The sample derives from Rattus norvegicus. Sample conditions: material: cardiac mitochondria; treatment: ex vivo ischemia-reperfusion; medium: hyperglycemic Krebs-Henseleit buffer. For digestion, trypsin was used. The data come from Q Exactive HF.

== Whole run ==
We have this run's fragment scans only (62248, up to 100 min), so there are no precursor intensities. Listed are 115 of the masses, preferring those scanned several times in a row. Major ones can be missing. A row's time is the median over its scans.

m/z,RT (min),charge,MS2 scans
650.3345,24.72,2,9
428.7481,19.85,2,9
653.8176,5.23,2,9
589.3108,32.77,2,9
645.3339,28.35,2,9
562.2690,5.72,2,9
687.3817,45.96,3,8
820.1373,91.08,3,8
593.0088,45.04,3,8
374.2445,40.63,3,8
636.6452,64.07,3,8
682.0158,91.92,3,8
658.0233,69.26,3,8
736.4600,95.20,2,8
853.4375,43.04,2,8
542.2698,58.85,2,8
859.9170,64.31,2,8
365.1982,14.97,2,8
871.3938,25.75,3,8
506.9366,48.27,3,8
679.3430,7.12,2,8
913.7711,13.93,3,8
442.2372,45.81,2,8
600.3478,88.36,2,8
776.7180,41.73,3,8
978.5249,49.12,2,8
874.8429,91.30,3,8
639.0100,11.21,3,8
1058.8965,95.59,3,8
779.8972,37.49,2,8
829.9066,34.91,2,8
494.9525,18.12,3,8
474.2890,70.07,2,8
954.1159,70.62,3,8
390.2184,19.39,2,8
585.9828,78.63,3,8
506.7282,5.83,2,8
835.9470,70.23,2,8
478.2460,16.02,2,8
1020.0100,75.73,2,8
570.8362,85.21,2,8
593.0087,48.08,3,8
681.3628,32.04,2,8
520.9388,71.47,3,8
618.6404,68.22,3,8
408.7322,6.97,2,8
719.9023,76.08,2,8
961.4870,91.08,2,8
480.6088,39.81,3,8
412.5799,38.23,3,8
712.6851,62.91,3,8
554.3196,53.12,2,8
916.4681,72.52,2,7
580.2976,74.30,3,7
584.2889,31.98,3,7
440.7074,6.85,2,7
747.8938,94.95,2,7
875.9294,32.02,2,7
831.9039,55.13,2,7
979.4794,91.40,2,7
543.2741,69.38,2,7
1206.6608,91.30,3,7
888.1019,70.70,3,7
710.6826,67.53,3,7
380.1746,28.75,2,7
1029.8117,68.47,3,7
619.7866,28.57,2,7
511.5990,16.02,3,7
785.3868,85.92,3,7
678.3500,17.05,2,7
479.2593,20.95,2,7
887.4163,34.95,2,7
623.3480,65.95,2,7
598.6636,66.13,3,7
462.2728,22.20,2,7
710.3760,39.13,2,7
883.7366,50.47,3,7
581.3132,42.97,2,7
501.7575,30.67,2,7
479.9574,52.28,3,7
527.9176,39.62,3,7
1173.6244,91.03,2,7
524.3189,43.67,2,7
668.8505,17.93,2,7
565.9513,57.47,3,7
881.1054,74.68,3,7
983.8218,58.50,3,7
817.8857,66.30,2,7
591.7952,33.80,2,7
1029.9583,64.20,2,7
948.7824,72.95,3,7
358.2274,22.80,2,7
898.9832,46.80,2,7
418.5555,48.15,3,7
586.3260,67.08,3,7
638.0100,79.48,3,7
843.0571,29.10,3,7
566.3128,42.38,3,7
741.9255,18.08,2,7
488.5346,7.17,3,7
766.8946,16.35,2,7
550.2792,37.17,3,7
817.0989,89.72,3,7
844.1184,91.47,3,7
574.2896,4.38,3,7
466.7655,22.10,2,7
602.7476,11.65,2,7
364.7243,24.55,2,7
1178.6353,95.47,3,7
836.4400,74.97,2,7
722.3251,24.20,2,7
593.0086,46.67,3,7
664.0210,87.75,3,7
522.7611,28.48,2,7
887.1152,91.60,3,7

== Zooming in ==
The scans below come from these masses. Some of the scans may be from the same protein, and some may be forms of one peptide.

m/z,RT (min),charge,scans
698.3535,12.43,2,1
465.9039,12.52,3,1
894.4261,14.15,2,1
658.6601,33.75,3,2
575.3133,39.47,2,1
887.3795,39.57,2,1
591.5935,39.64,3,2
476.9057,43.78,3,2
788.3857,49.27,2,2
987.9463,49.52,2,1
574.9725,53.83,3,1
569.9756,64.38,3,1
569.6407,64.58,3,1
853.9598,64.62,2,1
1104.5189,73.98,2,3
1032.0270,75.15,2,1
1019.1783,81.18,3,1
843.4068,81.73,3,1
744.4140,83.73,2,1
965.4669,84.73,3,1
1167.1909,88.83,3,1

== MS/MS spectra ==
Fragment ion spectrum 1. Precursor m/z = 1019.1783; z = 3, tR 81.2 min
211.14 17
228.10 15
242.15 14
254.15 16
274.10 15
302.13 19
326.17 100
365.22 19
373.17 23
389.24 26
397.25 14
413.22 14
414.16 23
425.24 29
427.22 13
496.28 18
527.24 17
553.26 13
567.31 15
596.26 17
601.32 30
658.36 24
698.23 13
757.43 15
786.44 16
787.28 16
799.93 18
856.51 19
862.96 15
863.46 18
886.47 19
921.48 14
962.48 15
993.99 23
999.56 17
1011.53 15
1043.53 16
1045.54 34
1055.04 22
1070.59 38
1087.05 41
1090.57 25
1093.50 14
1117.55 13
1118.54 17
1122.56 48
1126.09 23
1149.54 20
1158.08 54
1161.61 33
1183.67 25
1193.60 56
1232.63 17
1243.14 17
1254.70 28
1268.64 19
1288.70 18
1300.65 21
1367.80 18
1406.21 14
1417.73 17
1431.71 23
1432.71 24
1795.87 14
Identified fragments: 389.24 [y3] | 601.32 [y5] | 886.47 [y7] | 999.56 [y8] | 1070.59 [y9] | 1183.67 [y10] | 1254.70 [y11] | 1367.80 [y12] | 862.96 [y15++] | 993.99 [y17++] | 1043.53 [y18++] | 1087.05 [y19++] | 1122.56 [y20++] | 1158.08 [y21++] | 1193.60 [y22++] | 1243.14 [y23++] | 1300.65 [y24++] | 1011.53 [y18-CH4SO++] | 1055.04 [y19-CH4SO++] | 1090.57 [y20-CH4SO++] | 1126.09 [y21-CH4SO++] | 1161.61 [y22-CH4SO++] | 228.10 [b3-H2O] | 553.26 [b6-H2O] | 242.15 [internal VAA] | 326.17 [internal PLD] | 425.24 [internal PLDV] | 427.22 [internal TPLD] | 496.28 [internal PLDVA] | 567.31 [internal PLDVAA] | 863.46 [y15++ isotope]
Putative peptide: GSTPLDVAAASVM[+15.9949]DNNELALALREPDLEK [99%]
From: Ryanodine receptor 2 (Ryr2, B0LPN4)

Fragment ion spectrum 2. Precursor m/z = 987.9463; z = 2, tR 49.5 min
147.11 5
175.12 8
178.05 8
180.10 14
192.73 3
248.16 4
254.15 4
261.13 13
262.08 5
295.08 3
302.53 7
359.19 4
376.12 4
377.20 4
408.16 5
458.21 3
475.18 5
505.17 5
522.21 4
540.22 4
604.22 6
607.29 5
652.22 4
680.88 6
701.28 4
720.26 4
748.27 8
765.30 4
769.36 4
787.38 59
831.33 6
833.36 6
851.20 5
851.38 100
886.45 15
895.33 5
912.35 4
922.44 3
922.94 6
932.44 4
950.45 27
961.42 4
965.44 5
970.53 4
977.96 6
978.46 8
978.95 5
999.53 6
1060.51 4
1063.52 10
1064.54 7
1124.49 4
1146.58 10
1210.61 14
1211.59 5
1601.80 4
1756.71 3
Identified fragments: 147.11 [y1] | 248.16 [y2] | 377.20 [y3] | 607.29 [y5] | 851.38 [y7] | 950.45 [y8] | 1063.52 [y9] | 1210.61 [y10] | 408.16 [b3] | 522.21 [b4] | 765.30 [b6] | 912.35 [b7] | 1124.49 [b9] | 359.19 [y3-H2O] | 787.38 [y7-CH4SO] | 833.36 [y7-H2O] | 886.45 [y8-CH4SO] | 932.44 [y8-H2O] | 999.53 [y9-CH4SO] | 505.17 [b4-NH3] | 748.27 [b6-NH3] | 895.33 [b7-NH3] | 978.95 [p-H2O++] | 295.08 [internal MM[+31.9898]] | 475.18 [internal PM[+15.9949]TE] | 604.22 [internal PM[+15.9949]TEE]
Putative peptide: LMM[+31.9898]NNEFIVPM[+15.9949]TEETK [65%] / LM[+31.9898]MNNEFIVPM[+15.9949]TEETK [20%]
The site of the modification is ambiguous.
From: Ryanodine receptor 2 (Ryr2, B0LPN4)

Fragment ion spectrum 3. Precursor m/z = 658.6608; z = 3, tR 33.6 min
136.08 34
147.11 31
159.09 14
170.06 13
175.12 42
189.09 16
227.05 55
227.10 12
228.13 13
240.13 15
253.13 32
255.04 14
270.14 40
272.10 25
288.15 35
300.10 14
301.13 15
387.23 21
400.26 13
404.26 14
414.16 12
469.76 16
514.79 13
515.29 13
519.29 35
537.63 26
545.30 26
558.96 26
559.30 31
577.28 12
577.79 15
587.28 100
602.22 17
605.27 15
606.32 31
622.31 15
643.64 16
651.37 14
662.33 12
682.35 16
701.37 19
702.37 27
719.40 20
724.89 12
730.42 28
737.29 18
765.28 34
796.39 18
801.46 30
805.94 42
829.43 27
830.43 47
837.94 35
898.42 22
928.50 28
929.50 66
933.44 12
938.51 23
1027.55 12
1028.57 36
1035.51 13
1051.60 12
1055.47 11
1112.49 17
Identified fragments: 175.12 [y1] | 545.30 [y5] | 730.42 [y7] | 801.46 [y8] | 938.51 [y9] | 469.76 [y9++] | 1051.60 [y10] | 651.37 [y12++] | 724.89 [y13++] | 837.94 [y15++] | 558.96 [y15+++] | 300.10 [b2] | 805.94 [y15-CH4SO++] | 829.43 [y15-NH3++] | 272.10 [a2]
Putative peptide: C[+125.0477]APEM[+15.9949]HLIHAGKGEAIR [99%]
From: Ryanodine receptor 2 (Ryr2, B0LPN4)

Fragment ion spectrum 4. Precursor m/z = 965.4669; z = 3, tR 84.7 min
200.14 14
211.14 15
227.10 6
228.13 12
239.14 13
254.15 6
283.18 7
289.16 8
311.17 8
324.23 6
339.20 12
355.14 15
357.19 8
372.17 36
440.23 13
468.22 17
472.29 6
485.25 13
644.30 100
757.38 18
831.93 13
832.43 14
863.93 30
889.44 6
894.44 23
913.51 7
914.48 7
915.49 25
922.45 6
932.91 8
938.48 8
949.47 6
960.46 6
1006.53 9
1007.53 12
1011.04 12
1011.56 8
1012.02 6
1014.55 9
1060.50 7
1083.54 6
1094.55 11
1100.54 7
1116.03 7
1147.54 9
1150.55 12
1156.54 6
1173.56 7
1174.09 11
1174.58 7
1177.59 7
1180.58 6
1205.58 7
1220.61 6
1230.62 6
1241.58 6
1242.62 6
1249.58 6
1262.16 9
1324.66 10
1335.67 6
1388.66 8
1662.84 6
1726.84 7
Identified fragments: 289.16 [y2] | 644.30 [y5] | 757.38 [y6] | 894.44 [y7] | 1007.53 [y8] | 1094.55 [y9] | 1241.58 [y10] | 1388.66 [y11] | 1726.84 [y14] | 863.93 [y14++] | 1205.58 [y19++] | 372.17 [b3] | 485.25 [b4] | 1174.58 [b19++] | 1177.59 [y10-CH4SO] | 1324.66 [y11-CH4SO] | 831.93 [y14-CH4SO++] | 1147.54 [y18-NH3++] | 355.14 [b3-NH3] | 468.22 [b4-NH3] | 1060.50 [b17-H2O++] | 200.14 [internal VQ-CO] | 211.14 [internal PL] | 227.10 [internal PE] | 228.13 [internal VQ] | 339.20 [internal PLQ] | 357.19 [internal GWL] | 832.43 [y14-CH4SO++ isotope]
Putative peptide: QGWLVQC[+125.0477]LDPLQFM[+15.9949]SLHIPEENR [99%]
From: Ryanodine receptor 2 (Ryr2, B0LPN4)

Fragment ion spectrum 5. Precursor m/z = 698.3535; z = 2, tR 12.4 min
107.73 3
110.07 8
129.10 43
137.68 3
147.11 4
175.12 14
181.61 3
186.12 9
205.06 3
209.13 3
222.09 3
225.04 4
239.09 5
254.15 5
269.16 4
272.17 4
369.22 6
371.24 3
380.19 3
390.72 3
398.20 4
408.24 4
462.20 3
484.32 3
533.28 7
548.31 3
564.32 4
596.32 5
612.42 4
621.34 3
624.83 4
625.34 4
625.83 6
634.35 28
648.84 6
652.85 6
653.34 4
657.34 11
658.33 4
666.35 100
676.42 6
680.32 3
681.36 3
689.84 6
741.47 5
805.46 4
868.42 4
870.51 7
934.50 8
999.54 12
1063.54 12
Identified fragments: 175.12 [y1] | 548.31 [y4] | 676.42 [y5] | 805.46 [y6] | 934.50 [y7] | 1063.54 [y8] | 596.32 [y9++] | 624.83 [y10++] | 205.06 [b2] | 462.20 [b4] | 371.24 [y3-CH4SO] | 484.32 [y4-CH4SO] | 870.51 [y7-CH4SO] | 999.54 [y8-CH4SO] | 564.32 [y9-CH4SO++] | 269.16 [b3-CH4SO] | 398.20 [b4-CH4SO] | 666.35 [p-CH4SO++] | 689.84 [p-NH3++]
Putative peptide: M[+15.9949]GKEEEKLM[+15.9949]IR [99%]
From: Ryanodine receptor 2 (Ryr2, B0LPN4)

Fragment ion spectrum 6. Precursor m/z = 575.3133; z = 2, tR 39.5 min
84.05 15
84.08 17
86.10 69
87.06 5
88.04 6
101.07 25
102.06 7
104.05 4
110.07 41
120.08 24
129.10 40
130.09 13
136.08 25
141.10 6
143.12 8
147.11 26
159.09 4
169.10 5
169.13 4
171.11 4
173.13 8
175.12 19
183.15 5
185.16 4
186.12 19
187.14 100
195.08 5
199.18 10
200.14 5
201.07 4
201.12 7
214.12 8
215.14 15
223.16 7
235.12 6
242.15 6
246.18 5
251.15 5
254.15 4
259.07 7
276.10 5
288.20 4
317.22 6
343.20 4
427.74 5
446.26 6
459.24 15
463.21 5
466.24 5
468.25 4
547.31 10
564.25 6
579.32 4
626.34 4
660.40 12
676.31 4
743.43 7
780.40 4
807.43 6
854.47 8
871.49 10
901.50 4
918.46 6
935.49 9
Identified fragments: 147.11 [y1] | 246.18 [y2] | 317.22 [y3] | 446.26 [y4] | 547.31 [y5] | 660.40 [y6] | 807.43 [y7] | 935.49 [y8] | 468.25 [y8++] | 215.14 [b2] | 343.20 [b3] | 129.10 [y1-H2O] | 130.09 [y1-NH3] | 743.43 [y7-CH4SO] | 918.46 [y8-NH3] | 459.24 [y8-H2O++] | 187.14 [a2] | 143.12 [internal AV-CO] | 171.11 [internal AV] | 242.15 [internal IQ] | 276.10 [internal QM[+15.9949]] | 84.05 [E-H2O immonium] | 84.08 [K-NH3 immonium] | 86.10 [L/I immonium] | 101.07 [Q immonium] | 102.06 [E immonium] | 104.05 [M immonium]
Putative peptide: TIQM[+15.9949]LTEAVK [99%]
From: Ryanodine receptor 2 (Ryr2, B0LPN4)

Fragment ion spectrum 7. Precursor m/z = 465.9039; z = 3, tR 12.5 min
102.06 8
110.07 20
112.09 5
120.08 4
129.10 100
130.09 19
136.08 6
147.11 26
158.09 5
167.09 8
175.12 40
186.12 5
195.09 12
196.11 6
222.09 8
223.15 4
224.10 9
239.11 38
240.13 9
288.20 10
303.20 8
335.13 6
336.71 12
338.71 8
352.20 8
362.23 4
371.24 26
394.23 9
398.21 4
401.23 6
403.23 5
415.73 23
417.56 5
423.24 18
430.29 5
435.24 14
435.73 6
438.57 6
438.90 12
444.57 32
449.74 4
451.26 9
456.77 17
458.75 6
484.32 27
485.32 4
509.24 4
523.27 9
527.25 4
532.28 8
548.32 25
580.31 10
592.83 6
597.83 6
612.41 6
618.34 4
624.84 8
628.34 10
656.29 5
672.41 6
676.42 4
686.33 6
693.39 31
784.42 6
Same neutral mass as scan 5, at another charge and at about the same time. Shared peaks include scan 5's y1, y4, y5 and y10++.
Identified fragments: 175.12 [y1] | 288.20 [y2] | 435.24 [y3] | 548.32 [y4] | 676.42 [y5] | 338.71 [y5++] | 403.23 [y6++] | 532.28 [y8++] | 624.84 [y10++] | 158.09 [y1-NH3] | 371.24 [y3-CH4SO] | 484.32 [y4-CH4SO] | 394.23 [y6-H2O++] | 458.75 [y7-H2O++] | 523.27 [y8-H2O++] | 592.83 [y10-CH4SO++] | 527.25 [b5-CH4SO] | 656.29 [b6-CH4SO] | 444.57 [p-CH4SO+++] | 102.06 [E immonium] | 112.09 [R-NH3 immonium]
Putative peptide: M[+15.9949]GKEEEKLM[+15.9949]IR [99%]
From: Ryanodine receptor 2 (Ryr2, B0LPN4)

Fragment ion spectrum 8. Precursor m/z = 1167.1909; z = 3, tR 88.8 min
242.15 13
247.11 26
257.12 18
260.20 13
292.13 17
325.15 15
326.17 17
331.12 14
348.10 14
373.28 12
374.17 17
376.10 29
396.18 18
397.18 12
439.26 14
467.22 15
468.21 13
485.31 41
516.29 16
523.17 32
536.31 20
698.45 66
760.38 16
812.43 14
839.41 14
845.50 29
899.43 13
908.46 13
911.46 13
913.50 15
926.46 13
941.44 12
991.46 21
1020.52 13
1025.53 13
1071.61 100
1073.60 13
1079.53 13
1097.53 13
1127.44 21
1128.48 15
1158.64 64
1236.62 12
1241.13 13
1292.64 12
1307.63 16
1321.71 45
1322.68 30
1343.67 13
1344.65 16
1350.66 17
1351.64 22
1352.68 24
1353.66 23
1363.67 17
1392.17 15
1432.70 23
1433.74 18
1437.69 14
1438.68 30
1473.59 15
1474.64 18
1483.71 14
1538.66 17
Identified fragments: 260.20 [y2] | 373.28 [y3] | 698.45 [y6] | 845.50 [y7] | 1071.61 [y9] | 536.31 [y9++] | 1158.64 [y10] | 1321.71 [y11] | 376.10 [b2] | 523.17 [b3] | 1127.44 [b9] | 1392.17 [y23-H2O++] | 348.10 [a2] | 326.17 [internal PLD] | 331.12 [internal SNE] | 374.17 [internal PEF] | 439.26 [internal PLDI]
Putative peptide: M[+15.9949]C[+125.0477]FSSPSFVSISNEC[+125.0477]YQYSPEFPLDILK selected as M+2 [45%] / M[+15.9949]C[+125.0477]FSSPSFVSISN[+0.9840]EC[+125.0477]YQYSPEFPLDILK selected as M+1 [40%] / M[+15.9949]C[+125.0477]FSSPSFVSISNEC[+125.0477]YQ[+0.9840]YSPEFPLDILK selected as M+1 [5%]
Either deamidation, or the instrument picked a heavier isotope.
From: Ryanodine receptor 2 (Ryr2, B0LPN4)

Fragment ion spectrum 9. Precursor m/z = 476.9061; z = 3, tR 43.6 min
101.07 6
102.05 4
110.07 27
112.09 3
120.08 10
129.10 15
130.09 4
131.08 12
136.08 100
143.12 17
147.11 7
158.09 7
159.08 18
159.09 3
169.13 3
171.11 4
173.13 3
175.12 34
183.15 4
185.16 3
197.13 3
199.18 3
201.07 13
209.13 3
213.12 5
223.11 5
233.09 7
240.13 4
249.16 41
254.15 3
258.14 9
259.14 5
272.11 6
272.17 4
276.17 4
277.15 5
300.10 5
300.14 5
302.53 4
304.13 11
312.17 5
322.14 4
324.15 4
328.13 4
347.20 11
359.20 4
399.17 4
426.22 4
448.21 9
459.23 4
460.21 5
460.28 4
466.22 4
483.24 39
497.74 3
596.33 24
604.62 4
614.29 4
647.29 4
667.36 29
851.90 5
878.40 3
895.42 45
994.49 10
Identified fragments: 175.12 [y1] | 312.17 [y2] | 426.22 [y3] | 483.24 [y4] | 596.33 [y5] | 667.36 [y6] | 895.42 [y7] | 448.21 [y7++] | 994.49 [y8] | 497.74 [y8++] | 277.15 [b2] | 158.09 [y1-NH3] | 466.22 [y4-NH3] | 878.40 [y7-NH3] | 259.14 [b2-H2O] | 249.16 [a2] | 131.08 [internal SA-CO] | 143.12 [internal AV-CO] | 159.08 [internal SA] | 171.11 [internal AV] | 240.13 [internal SAV-H2O] | 258.14 [internal SAV] | 272.11 [internal C[+125.0477]A-CO] | 300.10 [internal C[+125.0477]A] | 300.14 [internal VC[+125.0477]-CO] | 304.13 [internal YSA-H2O] | 322.14 [internal YSA] | 328.13 [internal VC[+125.0477]] | 399.17 [internal AVC[+125.0477]] | 110.07 [H immonium] | 112.09 [R-NH3 immonium] | 136.08 [Y immonium]
Putative peptide: LYSAVC[+125.0477]ALGNHR [99%]
From: Ryanodine receptor 2 (Ryr2, B0LPN4)

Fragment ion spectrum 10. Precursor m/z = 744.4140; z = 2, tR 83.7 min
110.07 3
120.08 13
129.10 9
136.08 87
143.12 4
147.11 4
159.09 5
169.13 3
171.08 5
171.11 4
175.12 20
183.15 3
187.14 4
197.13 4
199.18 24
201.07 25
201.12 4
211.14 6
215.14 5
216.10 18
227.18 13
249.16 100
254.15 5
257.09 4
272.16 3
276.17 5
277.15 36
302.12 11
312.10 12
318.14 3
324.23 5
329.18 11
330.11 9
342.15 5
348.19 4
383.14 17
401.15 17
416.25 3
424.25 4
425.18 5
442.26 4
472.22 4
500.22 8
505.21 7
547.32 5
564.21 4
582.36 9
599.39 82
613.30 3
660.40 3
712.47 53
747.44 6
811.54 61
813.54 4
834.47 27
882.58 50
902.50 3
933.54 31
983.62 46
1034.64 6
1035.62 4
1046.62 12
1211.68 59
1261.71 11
Identified fragments: 175.12 [y1] | 276.17 [y2] | 599.39 [y5] | 712.47 [y6] | 811.54 [y7] | 882.58 [y8] | 983.62 [y9] | 1211.68 [y10] | 277.15 [b2] | 505.21 [b3] | 582.36 [y5-NH3] | 249.16 [a2] | 143.12 [internal AV-CO] | 171.11 [internal AV] | 183.15 [internal LP-CO] | 187.14 [internal LT-CO] | 197.13 [internal LT-H2O] | 211.14 [internal LP] | 215.14 [internal LT] | 254.15 [internal TAV-H2O] | 272.16 [internal TAV] | 302.12 [internal C[+125.0477]T-CO] | 312.10 [internal C[+125.0477]T-H2O] | 324.23 [internal LPL] | 330.11 [internal C[+125.0477]T] | 342.15 [internal LC[+125.0477]] | 383.14 [internal C[+125.0477]TA-H2O] | 401.15 [internal C[+125.0477]TA] | 500.22 [internal C[+125.0477]TAV] | 136.08 [Y immonium]
Putative peptide: YLC[+125.0477]TAVLPLLTR [90%]
From: Ryanodine receptor 2 (Ryr2, B0LPN4)
Probably co-isolated: LISQIVSSITASLR [z=2] - 227.18 [b2] | 442.26 [b4] | 547.32 [y5] | 660.40 [y6] | 834.47 [y8] | 933.54 [y9] | 1046.62 [y10] | 1261.71 [y12]

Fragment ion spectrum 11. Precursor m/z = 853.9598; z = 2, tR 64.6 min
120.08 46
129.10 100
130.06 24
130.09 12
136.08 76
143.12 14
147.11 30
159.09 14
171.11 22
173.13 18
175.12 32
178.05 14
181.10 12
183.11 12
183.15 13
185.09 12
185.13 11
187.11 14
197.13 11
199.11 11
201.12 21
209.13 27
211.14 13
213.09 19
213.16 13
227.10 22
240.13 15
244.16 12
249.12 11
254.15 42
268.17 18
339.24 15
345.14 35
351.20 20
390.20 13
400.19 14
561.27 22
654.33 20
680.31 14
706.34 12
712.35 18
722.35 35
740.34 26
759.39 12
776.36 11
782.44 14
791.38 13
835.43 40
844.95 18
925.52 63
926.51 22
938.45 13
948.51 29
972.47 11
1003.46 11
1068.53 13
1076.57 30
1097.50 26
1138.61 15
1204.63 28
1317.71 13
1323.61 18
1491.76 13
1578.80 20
Identified fragments: 175.12 [y1] | 722.35 [y6] | 835.43 [y7] | 948.51 [y8] | 1076.57 [y9] | 1204.63 [y10] | 1317.71 [y11] | 1491.76 [y13] | 1578.80 [y14] | 390.20 [b4] | 759.39 [b7] | 199.11 [b2-NH3] | 844.95 [p-H2O++]
Putative peptide: KSSSLQQLISETMVR [99%]
From: Ryanodine receptor 2 (Ryr2, B0LPN4)

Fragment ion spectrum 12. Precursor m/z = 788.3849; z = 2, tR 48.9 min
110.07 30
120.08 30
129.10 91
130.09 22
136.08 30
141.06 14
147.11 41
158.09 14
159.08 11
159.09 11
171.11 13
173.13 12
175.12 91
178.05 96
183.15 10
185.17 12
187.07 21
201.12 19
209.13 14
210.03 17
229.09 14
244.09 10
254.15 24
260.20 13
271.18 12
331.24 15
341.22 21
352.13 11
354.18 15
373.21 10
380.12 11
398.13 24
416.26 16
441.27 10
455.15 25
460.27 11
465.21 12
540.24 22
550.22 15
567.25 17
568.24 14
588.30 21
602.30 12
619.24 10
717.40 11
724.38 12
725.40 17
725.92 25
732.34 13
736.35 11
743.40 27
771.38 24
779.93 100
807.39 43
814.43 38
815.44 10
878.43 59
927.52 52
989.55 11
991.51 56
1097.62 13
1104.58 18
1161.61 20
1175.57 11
Identified fragments: 147.11 [y1] | 260.20 [y2] | 331.24 [y3] | 460.27 [y4] | 736.35 [y6] | 807.39 [y7] | 878.43 [y8] | 991.51 [y9] | 1104.58 [y10] | 1161.61 [y11] | 187.07 [b2] | 244.09 [b3] | 129.10 [y1-H2O] | 130.09 [y1-NH3] | 743.40 [y7-CH4SO] | 814.43 [y8-CH4SO] | 927.52 [y9-CH4SO] | 1097.62 [y11-CH4SO] | 398.13 [b5-NH3] | 455.15 [b6-NH3] | 567.25 [b7-H2O] | 568.24 [b7-NH3] | 159.08 [a2] | 229.09 [internal GGN]
Putative peptide: GEGGNGLLAAM[+15.9949]EEAIK [99%]
From: Ryanodine receptor 2 (Ryr2, B0LPN4)

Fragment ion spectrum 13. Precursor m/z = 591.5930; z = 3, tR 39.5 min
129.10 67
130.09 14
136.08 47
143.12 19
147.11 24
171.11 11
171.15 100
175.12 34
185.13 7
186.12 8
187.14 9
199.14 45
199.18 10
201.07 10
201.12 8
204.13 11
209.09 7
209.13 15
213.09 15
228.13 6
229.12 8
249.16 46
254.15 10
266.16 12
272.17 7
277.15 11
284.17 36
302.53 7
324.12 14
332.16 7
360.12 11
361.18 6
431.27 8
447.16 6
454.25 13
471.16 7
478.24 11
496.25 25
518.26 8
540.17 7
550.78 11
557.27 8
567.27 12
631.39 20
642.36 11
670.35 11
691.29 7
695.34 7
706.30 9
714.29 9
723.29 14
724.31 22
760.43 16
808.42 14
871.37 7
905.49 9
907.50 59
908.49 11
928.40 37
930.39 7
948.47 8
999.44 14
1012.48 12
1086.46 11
Identified fragments: 147.11 [y1] | 284.17 [y2] | 496.25 [y4] | 724.31 [y5] | 871.37 [y6] | 928.40 [y7] | 999.44 [y8] | 1086.46 [y9] | 723.29 [y12++] | 199.14 [b2] | 129.10 [y1-H2O] | 130.09 [y1-NH3] | 266.16 [y2-H2O] | 478.24 [y4-H2O] | 691.29 [y12-CH4SO++] | 714.29 [y12-H2O++] | 171.15 [a2] | 360.12 [internal PDM[+15.9949]] | 447.16 [internal PDM[+15.9949]S]
Putative peptide: VVEPDM[+15.9949]SAGFC[+125.0477]PDHK [99%]
From: Ryanodine receptor 2 (Ryr2, B0LPN4)
Probably co-isolated: YIFESIGAKR [z=2] - 175.12 [y1] | 277.15 [b2] | 431.27 [y4] | 631.39 [y6] | 760.43 [y7] | 907.50 [y8]

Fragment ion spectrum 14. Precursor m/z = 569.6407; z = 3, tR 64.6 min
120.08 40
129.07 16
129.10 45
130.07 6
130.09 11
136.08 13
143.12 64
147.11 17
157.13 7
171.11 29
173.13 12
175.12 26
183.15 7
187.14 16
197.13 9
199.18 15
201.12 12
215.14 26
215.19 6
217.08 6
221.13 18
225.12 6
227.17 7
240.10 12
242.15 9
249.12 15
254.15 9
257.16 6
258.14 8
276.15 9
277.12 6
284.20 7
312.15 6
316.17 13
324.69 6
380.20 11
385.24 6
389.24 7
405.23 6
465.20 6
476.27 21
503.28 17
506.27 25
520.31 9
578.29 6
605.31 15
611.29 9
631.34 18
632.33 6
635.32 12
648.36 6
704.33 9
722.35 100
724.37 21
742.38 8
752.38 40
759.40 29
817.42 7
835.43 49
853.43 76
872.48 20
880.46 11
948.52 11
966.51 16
Same neutral mass as scan 11, in a different charge state and at about the same time. The peaks in common include that scan's b7, y1, y6, y7 and y8.
Identified fragments: 175.12 [y1] | 405.23 [y3] | 506.27 [y4] | 635.32 [y5] | 722.35 [y6] | 835.43 [y7] | 948.52 [y8] | 503.28 [b5] | 631.34 [b6] | 316.17 [b6++] | 759.40 [b7] | 380.20 [b7++] | 872.48 [b8] | 257.16 [y2-NH3] | 704.33 [y6-H2O] | 817.42 [y7-H2O] | 742.38 [b7-NH3]
Putative peptide: KSSSLQQLISETMVR [99%]
From: Ryanodine receptor 2 (Ryr2, B0LPN4)
Probably co-isolated: GLITFESLEK [z=2] - 147.11 [y1] | 171.11 [b2] | 276.15 [y2] | 284.20 [b3] | 385.24 [b4] | 389.24 [y3] | 476.27 [y4] | 605.31 [y5] | 752.38 [y6] | 853.43 [y7]

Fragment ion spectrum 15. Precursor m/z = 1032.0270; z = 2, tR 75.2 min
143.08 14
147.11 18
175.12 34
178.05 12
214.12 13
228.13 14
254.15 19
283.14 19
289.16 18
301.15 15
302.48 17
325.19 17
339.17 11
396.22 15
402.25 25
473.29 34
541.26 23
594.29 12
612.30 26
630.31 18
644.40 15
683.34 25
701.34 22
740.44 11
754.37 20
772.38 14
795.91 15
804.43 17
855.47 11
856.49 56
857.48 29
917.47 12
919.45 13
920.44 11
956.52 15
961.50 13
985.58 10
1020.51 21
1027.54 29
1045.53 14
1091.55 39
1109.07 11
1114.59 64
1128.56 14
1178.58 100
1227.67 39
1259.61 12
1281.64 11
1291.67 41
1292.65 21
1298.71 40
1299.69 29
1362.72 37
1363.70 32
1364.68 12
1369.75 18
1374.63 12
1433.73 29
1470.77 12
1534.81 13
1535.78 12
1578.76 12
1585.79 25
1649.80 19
Identified fragments: 175.12 [y1] | 289.16 [y2] | 402.25 [y3] | 473.29 [y4] | 804.43 [y7] | 919.45 [y8] | 1020.51 [y9] | 1091.55 [y10] | 1178.58 [y11] | 1291.67 [y12] | 1362.72 [y13] | 1433.73 [y14] | 1534.81 [y15] | 1649.80 [y16] | 143.08 [b2] | 214.12 [b3] | 301.15 [b4] | 630.31 [b7] | 701.34 [b8] | 772.38 [b9] | 1259.61 [b14] | 740.44 [y7-CH4SO] | 855.47 [y8-CH4SO] | 956.52 [y9-CH4SO] | 1114.59 [y11-CH4SO] | 1227.67 [y12-CH4SO] | 1298.71 [y13-CH4SO] | 1369.75 [y14-CH4SO] | 283.14 [b4-H2O] | 396.22 [b5-H2O] | 612.30 [b7-H2O] | 683.34 [b8-H2O] | 754.37 [b9-H2O] | 228.13 [internal LN]
Putative peptide: AAASLDTAALSATDM[+15.9949]ALALNR [99%]
From: Ryanodine receptor 2 (Ryr2, B0LPN4)

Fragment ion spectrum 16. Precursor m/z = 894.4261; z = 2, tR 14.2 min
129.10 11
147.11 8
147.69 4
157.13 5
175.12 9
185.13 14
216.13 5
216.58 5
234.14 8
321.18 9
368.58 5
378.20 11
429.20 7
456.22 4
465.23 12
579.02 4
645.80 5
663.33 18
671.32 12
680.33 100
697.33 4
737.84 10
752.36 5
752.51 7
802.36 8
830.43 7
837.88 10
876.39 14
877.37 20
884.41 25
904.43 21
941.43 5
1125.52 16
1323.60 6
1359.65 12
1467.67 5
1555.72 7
Identified fragments: 147.11 [y1] | 234.14 [y2] | 321.18 [y3] | 378.20 [y4] | 465.23 [y5] | 663.33 [y7] | 904.43 [y10] | 1359.65 [y14] | 680.33 [y14++] | 737.84 [y15++] | 802.36 [y16++] | 837.88 [y17++] | 185.13 [b2] | 429.20 [b4] | 884.41 [b8] | 941.43 [b9] | 1125.52 [b11] | 1323.60 [b13] | 1467.67 [b15] | 129.10 [y1-H2O] | 216.13 [y2-H2O] | 671.32 [y14-H2O++] | 752.36 [b7-NH3] | 157.13 [a2] | 456.22 [internal DPSR]
Putative peptide: IAEDPSRDGPSPTSGSSK [99%]
From: Ryanodine receptor 2 (Ryr2, B0LPN4)

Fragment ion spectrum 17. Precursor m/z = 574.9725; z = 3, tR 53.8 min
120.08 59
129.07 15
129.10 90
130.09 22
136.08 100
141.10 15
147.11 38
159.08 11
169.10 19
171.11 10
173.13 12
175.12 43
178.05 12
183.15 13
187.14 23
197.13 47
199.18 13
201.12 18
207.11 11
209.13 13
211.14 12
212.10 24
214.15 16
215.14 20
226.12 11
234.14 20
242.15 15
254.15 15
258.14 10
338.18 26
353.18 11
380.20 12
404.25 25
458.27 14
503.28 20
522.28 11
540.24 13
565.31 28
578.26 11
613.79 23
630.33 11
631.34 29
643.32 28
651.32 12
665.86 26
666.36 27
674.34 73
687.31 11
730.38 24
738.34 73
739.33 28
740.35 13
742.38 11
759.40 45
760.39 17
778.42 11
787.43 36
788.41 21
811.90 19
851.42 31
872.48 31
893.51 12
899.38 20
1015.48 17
Relative to scan 11, this peptide measures about 15.99 Da heavier. The peaks in common include scan 11's b7 and y1. Moved by the same mass: scan 11's y6 to 738.34, y7 to 851.42.
Identified fragments: 175.12 [y1] | 522.28 [y4] | 651.32 [y5] | 738.34 [y6] | 851.42 [y7] | 503.28 [b5] | 631.34 [b6] | 759.40 [b7] | 380.20 [b7++] | 872.48 [b8] | 674.34 [y6-CH4SO] | 787.43 [y7-CH4SO] | 742.38 [b7-NH3]
Putative peptide: KSSSLQQLISETM[+15.9949]VR [99%]
From: Ryanodine receptor 2 (Ryr2, B0LPN4)

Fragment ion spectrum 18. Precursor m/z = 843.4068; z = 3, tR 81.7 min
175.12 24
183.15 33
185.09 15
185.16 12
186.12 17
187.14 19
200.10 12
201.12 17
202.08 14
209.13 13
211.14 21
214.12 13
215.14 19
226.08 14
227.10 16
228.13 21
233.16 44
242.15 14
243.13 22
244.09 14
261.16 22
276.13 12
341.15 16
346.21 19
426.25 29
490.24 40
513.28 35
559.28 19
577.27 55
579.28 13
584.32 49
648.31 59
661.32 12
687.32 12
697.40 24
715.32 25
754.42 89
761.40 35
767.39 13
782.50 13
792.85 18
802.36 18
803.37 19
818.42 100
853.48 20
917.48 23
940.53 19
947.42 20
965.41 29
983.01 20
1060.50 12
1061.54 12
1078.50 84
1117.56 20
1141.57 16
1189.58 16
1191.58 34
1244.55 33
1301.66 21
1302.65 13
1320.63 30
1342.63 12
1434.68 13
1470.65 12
Identified fragments: 175.12 [y1] | 490.24 [y4] | 577.27 [y5] | 648.31 [y6] | 761.40 [y7] | 818.42 [y8] | 917.48 [y9] | 715.32 [b6] | 802.36 [b7] | 965.41 [b8] | 1078.50 [b9] | 1191.58 [b10] | 1320.63 [b11] | 426.25 [y4-CH4SO] | 513.28 [y5-CH4SO] | 584.32 [y6-CH4SO] | 697.40 [y7-CH4SO] | 754.42 [y8-CH4SO] | 853.48 [y9-CH4SO] | 947.42 [b8-H2O] | 1060.50 [b9-H2O] | 242.15 [internal GLA]
Putative peptide: AMFDHLSYLLEN[+0.9840]SSVGLASPAM[+15.9949]R selected as M+2 [65%] / AMFDHLSYLLENSSVGLASPAM[+15.9949]R selected as M+3 [25%]
Either deamidation, or the instrument picked a heavier isotope.
From: Ryanodine receptor 2 (Ryr2, B0LPN4)

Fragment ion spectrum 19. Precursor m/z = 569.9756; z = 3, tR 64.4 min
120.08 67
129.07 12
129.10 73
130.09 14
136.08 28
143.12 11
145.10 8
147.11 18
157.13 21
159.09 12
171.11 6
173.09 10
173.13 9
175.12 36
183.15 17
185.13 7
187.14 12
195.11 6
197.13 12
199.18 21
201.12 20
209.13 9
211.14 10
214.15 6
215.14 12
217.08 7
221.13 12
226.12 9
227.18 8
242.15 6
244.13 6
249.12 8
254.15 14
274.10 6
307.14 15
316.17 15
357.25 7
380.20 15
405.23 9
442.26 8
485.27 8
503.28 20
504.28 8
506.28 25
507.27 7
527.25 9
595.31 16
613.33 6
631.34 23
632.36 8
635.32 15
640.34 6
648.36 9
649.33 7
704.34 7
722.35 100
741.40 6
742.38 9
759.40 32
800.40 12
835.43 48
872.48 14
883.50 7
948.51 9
Identified fragments: 175.12 [y1] | 405.23 [y3] | 506.28 [y4] | 635.32 [y5] | 722.35 [y6] | 835.43 [y7] | 948.51 [y8] | 503.28 [b5] | 631.34 [b6] | 316.17 [b6++] | 759.40 [b7] | 380.20 [b7++] | 872.48 [b8] | 704.34 [y6-H2O] | 485.27 [b5-H2O] | 613.33 [b6-H2O] | 741.40 [b7-H2O] | 742.38 [b7-NH3]
Putative peptide: KSSSLQQLISETMVR selected as M+1 [99%]
From: Ryanodine receptor 2 (Ryr2, B0LPN4)

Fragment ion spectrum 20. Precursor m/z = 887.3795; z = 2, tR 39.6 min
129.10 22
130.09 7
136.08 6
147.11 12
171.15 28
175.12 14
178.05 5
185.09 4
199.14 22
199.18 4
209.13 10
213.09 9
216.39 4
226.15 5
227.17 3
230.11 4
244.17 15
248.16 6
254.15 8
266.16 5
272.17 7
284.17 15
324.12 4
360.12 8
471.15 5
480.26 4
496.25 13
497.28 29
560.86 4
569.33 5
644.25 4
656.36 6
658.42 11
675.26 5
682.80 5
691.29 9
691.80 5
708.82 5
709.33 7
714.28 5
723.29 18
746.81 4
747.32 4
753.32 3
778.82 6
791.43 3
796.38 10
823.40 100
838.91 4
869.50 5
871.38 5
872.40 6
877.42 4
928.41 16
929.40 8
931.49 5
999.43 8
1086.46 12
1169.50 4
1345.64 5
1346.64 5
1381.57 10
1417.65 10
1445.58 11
Identified fragments: 147.11 [y1] | 284.17 [y2] | 496.25 [y4] | 871.38 [y6] | 928.41 [y7] | 999.43 [y8] | 1086.46 [y9] | 1445.58 [y12] | 723.29 [y12++] | 199.14 [b2] | 129.10 [y1-H2O] | 130.09 [y1-NH3] | 266.16 [y2-H2O] | 1169.50 [y10-CH4SO] | 714.28 [y12-H2O++] | 778.82 [y13-H2O++] | 171.15 [a2] | 360.12 [internal PDM[+15.9949]]
Putative peptide: VVEPDM[+15.9949]SAGFC[+125.0477]PDHK selected as M+1 [90%]
From: Ryanodine receptor 2 (Ryr2, B0LPN4)

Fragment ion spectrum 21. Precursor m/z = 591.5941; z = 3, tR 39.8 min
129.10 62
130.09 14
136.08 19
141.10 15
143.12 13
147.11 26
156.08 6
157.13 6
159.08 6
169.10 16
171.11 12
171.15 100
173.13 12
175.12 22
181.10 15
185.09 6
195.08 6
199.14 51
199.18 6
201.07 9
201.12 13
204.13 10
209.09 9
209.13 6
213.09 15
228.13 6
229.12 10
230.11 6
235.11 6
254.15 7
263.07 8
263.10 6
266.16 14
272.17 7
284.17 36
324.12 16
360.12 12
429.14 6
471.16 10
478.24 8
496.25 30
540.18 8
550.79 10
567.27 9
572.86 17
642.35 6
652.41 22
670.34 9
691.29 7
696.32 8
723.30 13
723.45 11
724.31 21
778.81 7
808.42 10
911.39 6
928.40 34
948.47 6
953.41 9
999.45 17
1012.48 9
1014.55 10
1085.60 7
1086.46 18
Same precursor as scan 13 and at about the same time. The peaks in common include that scan's b2, y1, y2, y4, y5, y7, y9 and y12++.
Identified fragments: 147.11 [y1] | 284.17 [y2] | 496.25 [y4] | 724.31 [y5] | 928.40 [y7] | 1086.46 [y9] | 723.30 [y12++] | 199.14 [b2] | 129.10 [y1-H2O] | 130.09 [y1-NH3] | 266.16 [y2-H2O] | 478.24 [y4-H2O] | 691.29 [y12-CH4SO++] | 778.81 [y13-H2O++] | 171.15 [a2] | 159.08 [internal SA] | 185.09 [internal PD-CO] | 201.12 [internal VE-CO] | 213.09 [internal PD] | 229.12 [internal VE] | 263.07 [internal DM[+15.9949]] | 360.12 [internal PDM[+15.9949]]
Putative peptide: VVEPDM[+15.9949]SAGFC[+125.0477]PDHK [99%]
From: Ryanodine receptor 2 (Ryr2, B0LPN4)

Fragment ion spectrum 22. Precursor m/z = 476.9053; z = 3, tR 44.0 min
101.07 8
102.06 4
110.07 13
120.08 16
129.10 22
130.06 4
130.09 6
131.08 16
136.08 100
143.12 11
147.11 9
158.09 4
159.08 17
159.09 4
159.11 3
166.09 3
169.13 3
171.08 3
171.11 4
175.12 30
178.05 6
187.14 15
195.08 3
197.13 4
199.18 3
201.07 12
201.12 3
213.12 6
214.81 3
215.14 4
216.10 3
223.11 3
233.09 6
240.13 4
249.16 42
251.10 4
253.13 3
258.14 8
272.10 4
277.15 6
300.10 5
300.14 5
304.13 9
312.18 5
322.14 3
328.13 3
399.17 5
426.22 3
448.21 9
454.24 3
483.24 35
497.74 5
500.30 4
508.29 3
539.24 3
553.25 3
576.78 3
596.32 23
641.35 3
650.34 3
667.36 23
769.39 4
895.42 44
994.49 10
The same precursor as scan 9 and at about the same time. Shared peaks include scan 9's y3, y4, y5, y6, y7, y7++, y8 and y8++.
Identified fragments: 175.12 [y1] | 312.18 [y2] | 426.22 [y3] | 483.24 [y4] | 596.32 [y5] | 667.36 [y6] | 895.42 [y7] | 448.21 [y7++] | 994.49 [y8] | 497.74 [y8++] | 576.78 [y10++] | 277.15 [b2] | 158.09 [y1-NH3] | 650.34 [y6-NH3] | 249.16 [a2] | 131.08 [internal SA-CO] | 143.12 [internal AV-CO] | 159.08 [internal SA] | 171.11 [internal AV] | 223.11 [internal YS-CO] | 233.09 [internal YS-H2O] | 240.13 [internal SAV-H2O] | 251.10 [internal YS] | 258.14 [internal SAV] | 272.10 [internal C[+125.0477]A-CO] | 300.10 [internal C[+125.0477]A] | 300.14 [internal VC[+125.0477]-CO] | 304.13 [internal YSA-H2O] | 322.14 [internal YSA] | 328.13 [internal VC[+125.0477]] | 399.17 [internal AVC[+125.0477]] | 110.07 [H immonium] | 136.08 [Y immonium]
Putative peptide: LYSAVC[+125.0477]ALGNHR [99%]
From: Ryanodine receptor 2 (Ryr2, B0LPN4)

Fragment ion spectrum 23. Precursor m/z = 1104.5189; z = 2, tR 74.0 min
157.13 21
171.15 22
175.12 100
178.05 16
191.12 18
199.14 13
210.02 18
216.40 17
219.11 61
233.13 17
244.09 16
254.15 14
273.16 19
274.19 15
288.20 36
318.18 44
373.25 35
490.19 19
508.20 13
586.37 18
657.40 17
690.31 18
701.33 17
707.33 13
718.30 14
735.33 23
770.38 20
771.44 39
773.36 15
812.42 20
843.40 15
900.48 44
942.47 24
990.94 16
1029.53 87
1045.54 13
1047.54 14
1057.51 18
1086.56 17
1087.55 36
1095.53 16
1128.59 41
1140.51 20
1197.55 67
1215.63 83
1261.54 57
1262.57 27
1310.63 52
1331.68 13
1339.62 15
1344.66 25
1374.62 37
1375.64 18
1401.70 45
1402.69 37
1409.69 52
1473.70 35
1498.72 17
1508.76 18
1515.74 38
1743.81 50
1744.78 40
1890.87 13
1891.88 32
Identified fragments: 175.12 [y1] | 274.19 [y2] | 373.25 [y3] | 586.37 [y5] | 657.40 [y6] | 771.44 [y7] | 900.48 [y8] | 1029.53 [y9] | 1128.59 [y10] | 1215.63 [y11] | 1344.66 [y12] | 1401.70 [y13] | 1515.74 [y14] | 1743.81 [y15] | 1890.87 [y16] | 219.11 [b2] | 318.18 [b3] | 1498.72 [y14-NH3] | 191.12 [a2] | 1095.53 [p-H2O++] | 171.15 [internal VV-CO] | 199.14 [internal VV] | 244.09 [internal EN]
Putative peptide: FAVFC[+125.0477]NGESVEENANVVVR [99%]
From: Ryanodine receptor 2 (Ryr2, B0LPN4)
Probably co-isolated: AGYTDQVVIGM[+15.9949]DVAASEFYR [z=2] - 508.20 [b5] | 701.33 [y5] | 735.33 [b7] | 942.47 [y8] | 1261.54 [y11] | 1374.62 [y12] | 1473.70 [y13]

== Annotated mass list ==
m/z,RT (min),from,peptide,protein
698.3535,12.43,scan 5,M[+15.9949]GKEEEKLM[+15.9949]IR,Ryr2
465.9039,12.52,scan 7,M[+15.9949]GKEEEKLM[+15.9949]IR,Ryr2
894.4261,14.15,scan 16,IAEDPSRDGPSPTSGSSK,Ryr2
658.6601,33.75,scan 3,C[+125.0477]APEM[+15.9949]HLIHAGKGEAIR,Ryr2
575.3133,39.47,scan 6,TIQM[+15.9949]LTEAVK,Ryr2
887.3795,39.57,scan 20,VVEPDM[+15.9949]SAGFC[+125.0477]PDHK selected as M+1,Ryr2
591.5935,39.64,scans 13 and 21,VVEPDM[+15.9949]SAGFC[+125.0477]PDHK,Ryr2
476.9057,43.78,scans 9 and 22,LYSAVC[+125.0477]ALGNHR,Ryr2
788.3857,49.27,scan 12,GEGGNGLLAAM[+15.9949]EEAIK,Ryr2
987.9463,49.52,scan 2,LMM[+31.9898]NNEFIVPM[+15.9949]TEETK (site uncertain),Ryr2
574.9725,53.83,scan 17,KSSSLQQLISETM[+15.9949]VR,Ryr2
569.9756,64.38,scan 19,KSSSLQQLISETMVR selected as M+1,Ryr2
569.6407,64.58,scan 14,KSSSLQQLISETMVR,Ryr2
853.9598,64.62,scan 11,KSSSLQQLISETMVR,Ryr2
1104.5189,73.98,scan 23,FAVFC[+125.0477]NGESVEENANVVVR,Ryr2
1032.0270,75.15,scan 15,AAASLDTAALSATDM[+15.9949]ALALNR,Ryr2
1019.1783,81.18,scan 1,GSTPLDVAAASVM[+15.9949]DNNELALALREPDLEK,Ryr2
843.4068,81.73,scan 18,AMFDHLSYLLEN[+0.9840]SSVGLASPAM[+15.9949]R selected as M+2 (uncertain),Ryr2
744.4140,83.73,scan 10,YLC[+125.0477]TAVLPLLTR,Ryr2
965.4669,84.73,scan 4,QGWLVQC[+125.0477]LDPLQFM[+15.9949]SLHIPEENR,Ryr2
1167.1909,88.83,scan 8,M[+15.9949]C[+125.0477]FSSPSFVSISNEC[+125.0477]YQYSPEFPLDILK selected as M+2 (uncertain),Ryr2

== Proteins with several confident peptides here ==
- Scans 1, 2, 3, 4, 5, 6, 7, 8, 9, 10, 11, 12, 13, 14, 15, 16, 17, 18, 19, 20, 21, 22 and 23: 16 peptides of Ryanodine receptor 2 (Ryr2, B0LPN4). These scans cover residues 1609-1631, 1654-1665, 1713-1728, 1755-1782, 1785-1794, 2046-2060, 2126-2136, 2205-2256, 2296-2314, 2329-2362, 2394-2410, 2443-2457 and 2490-2522 of its 4955 residues.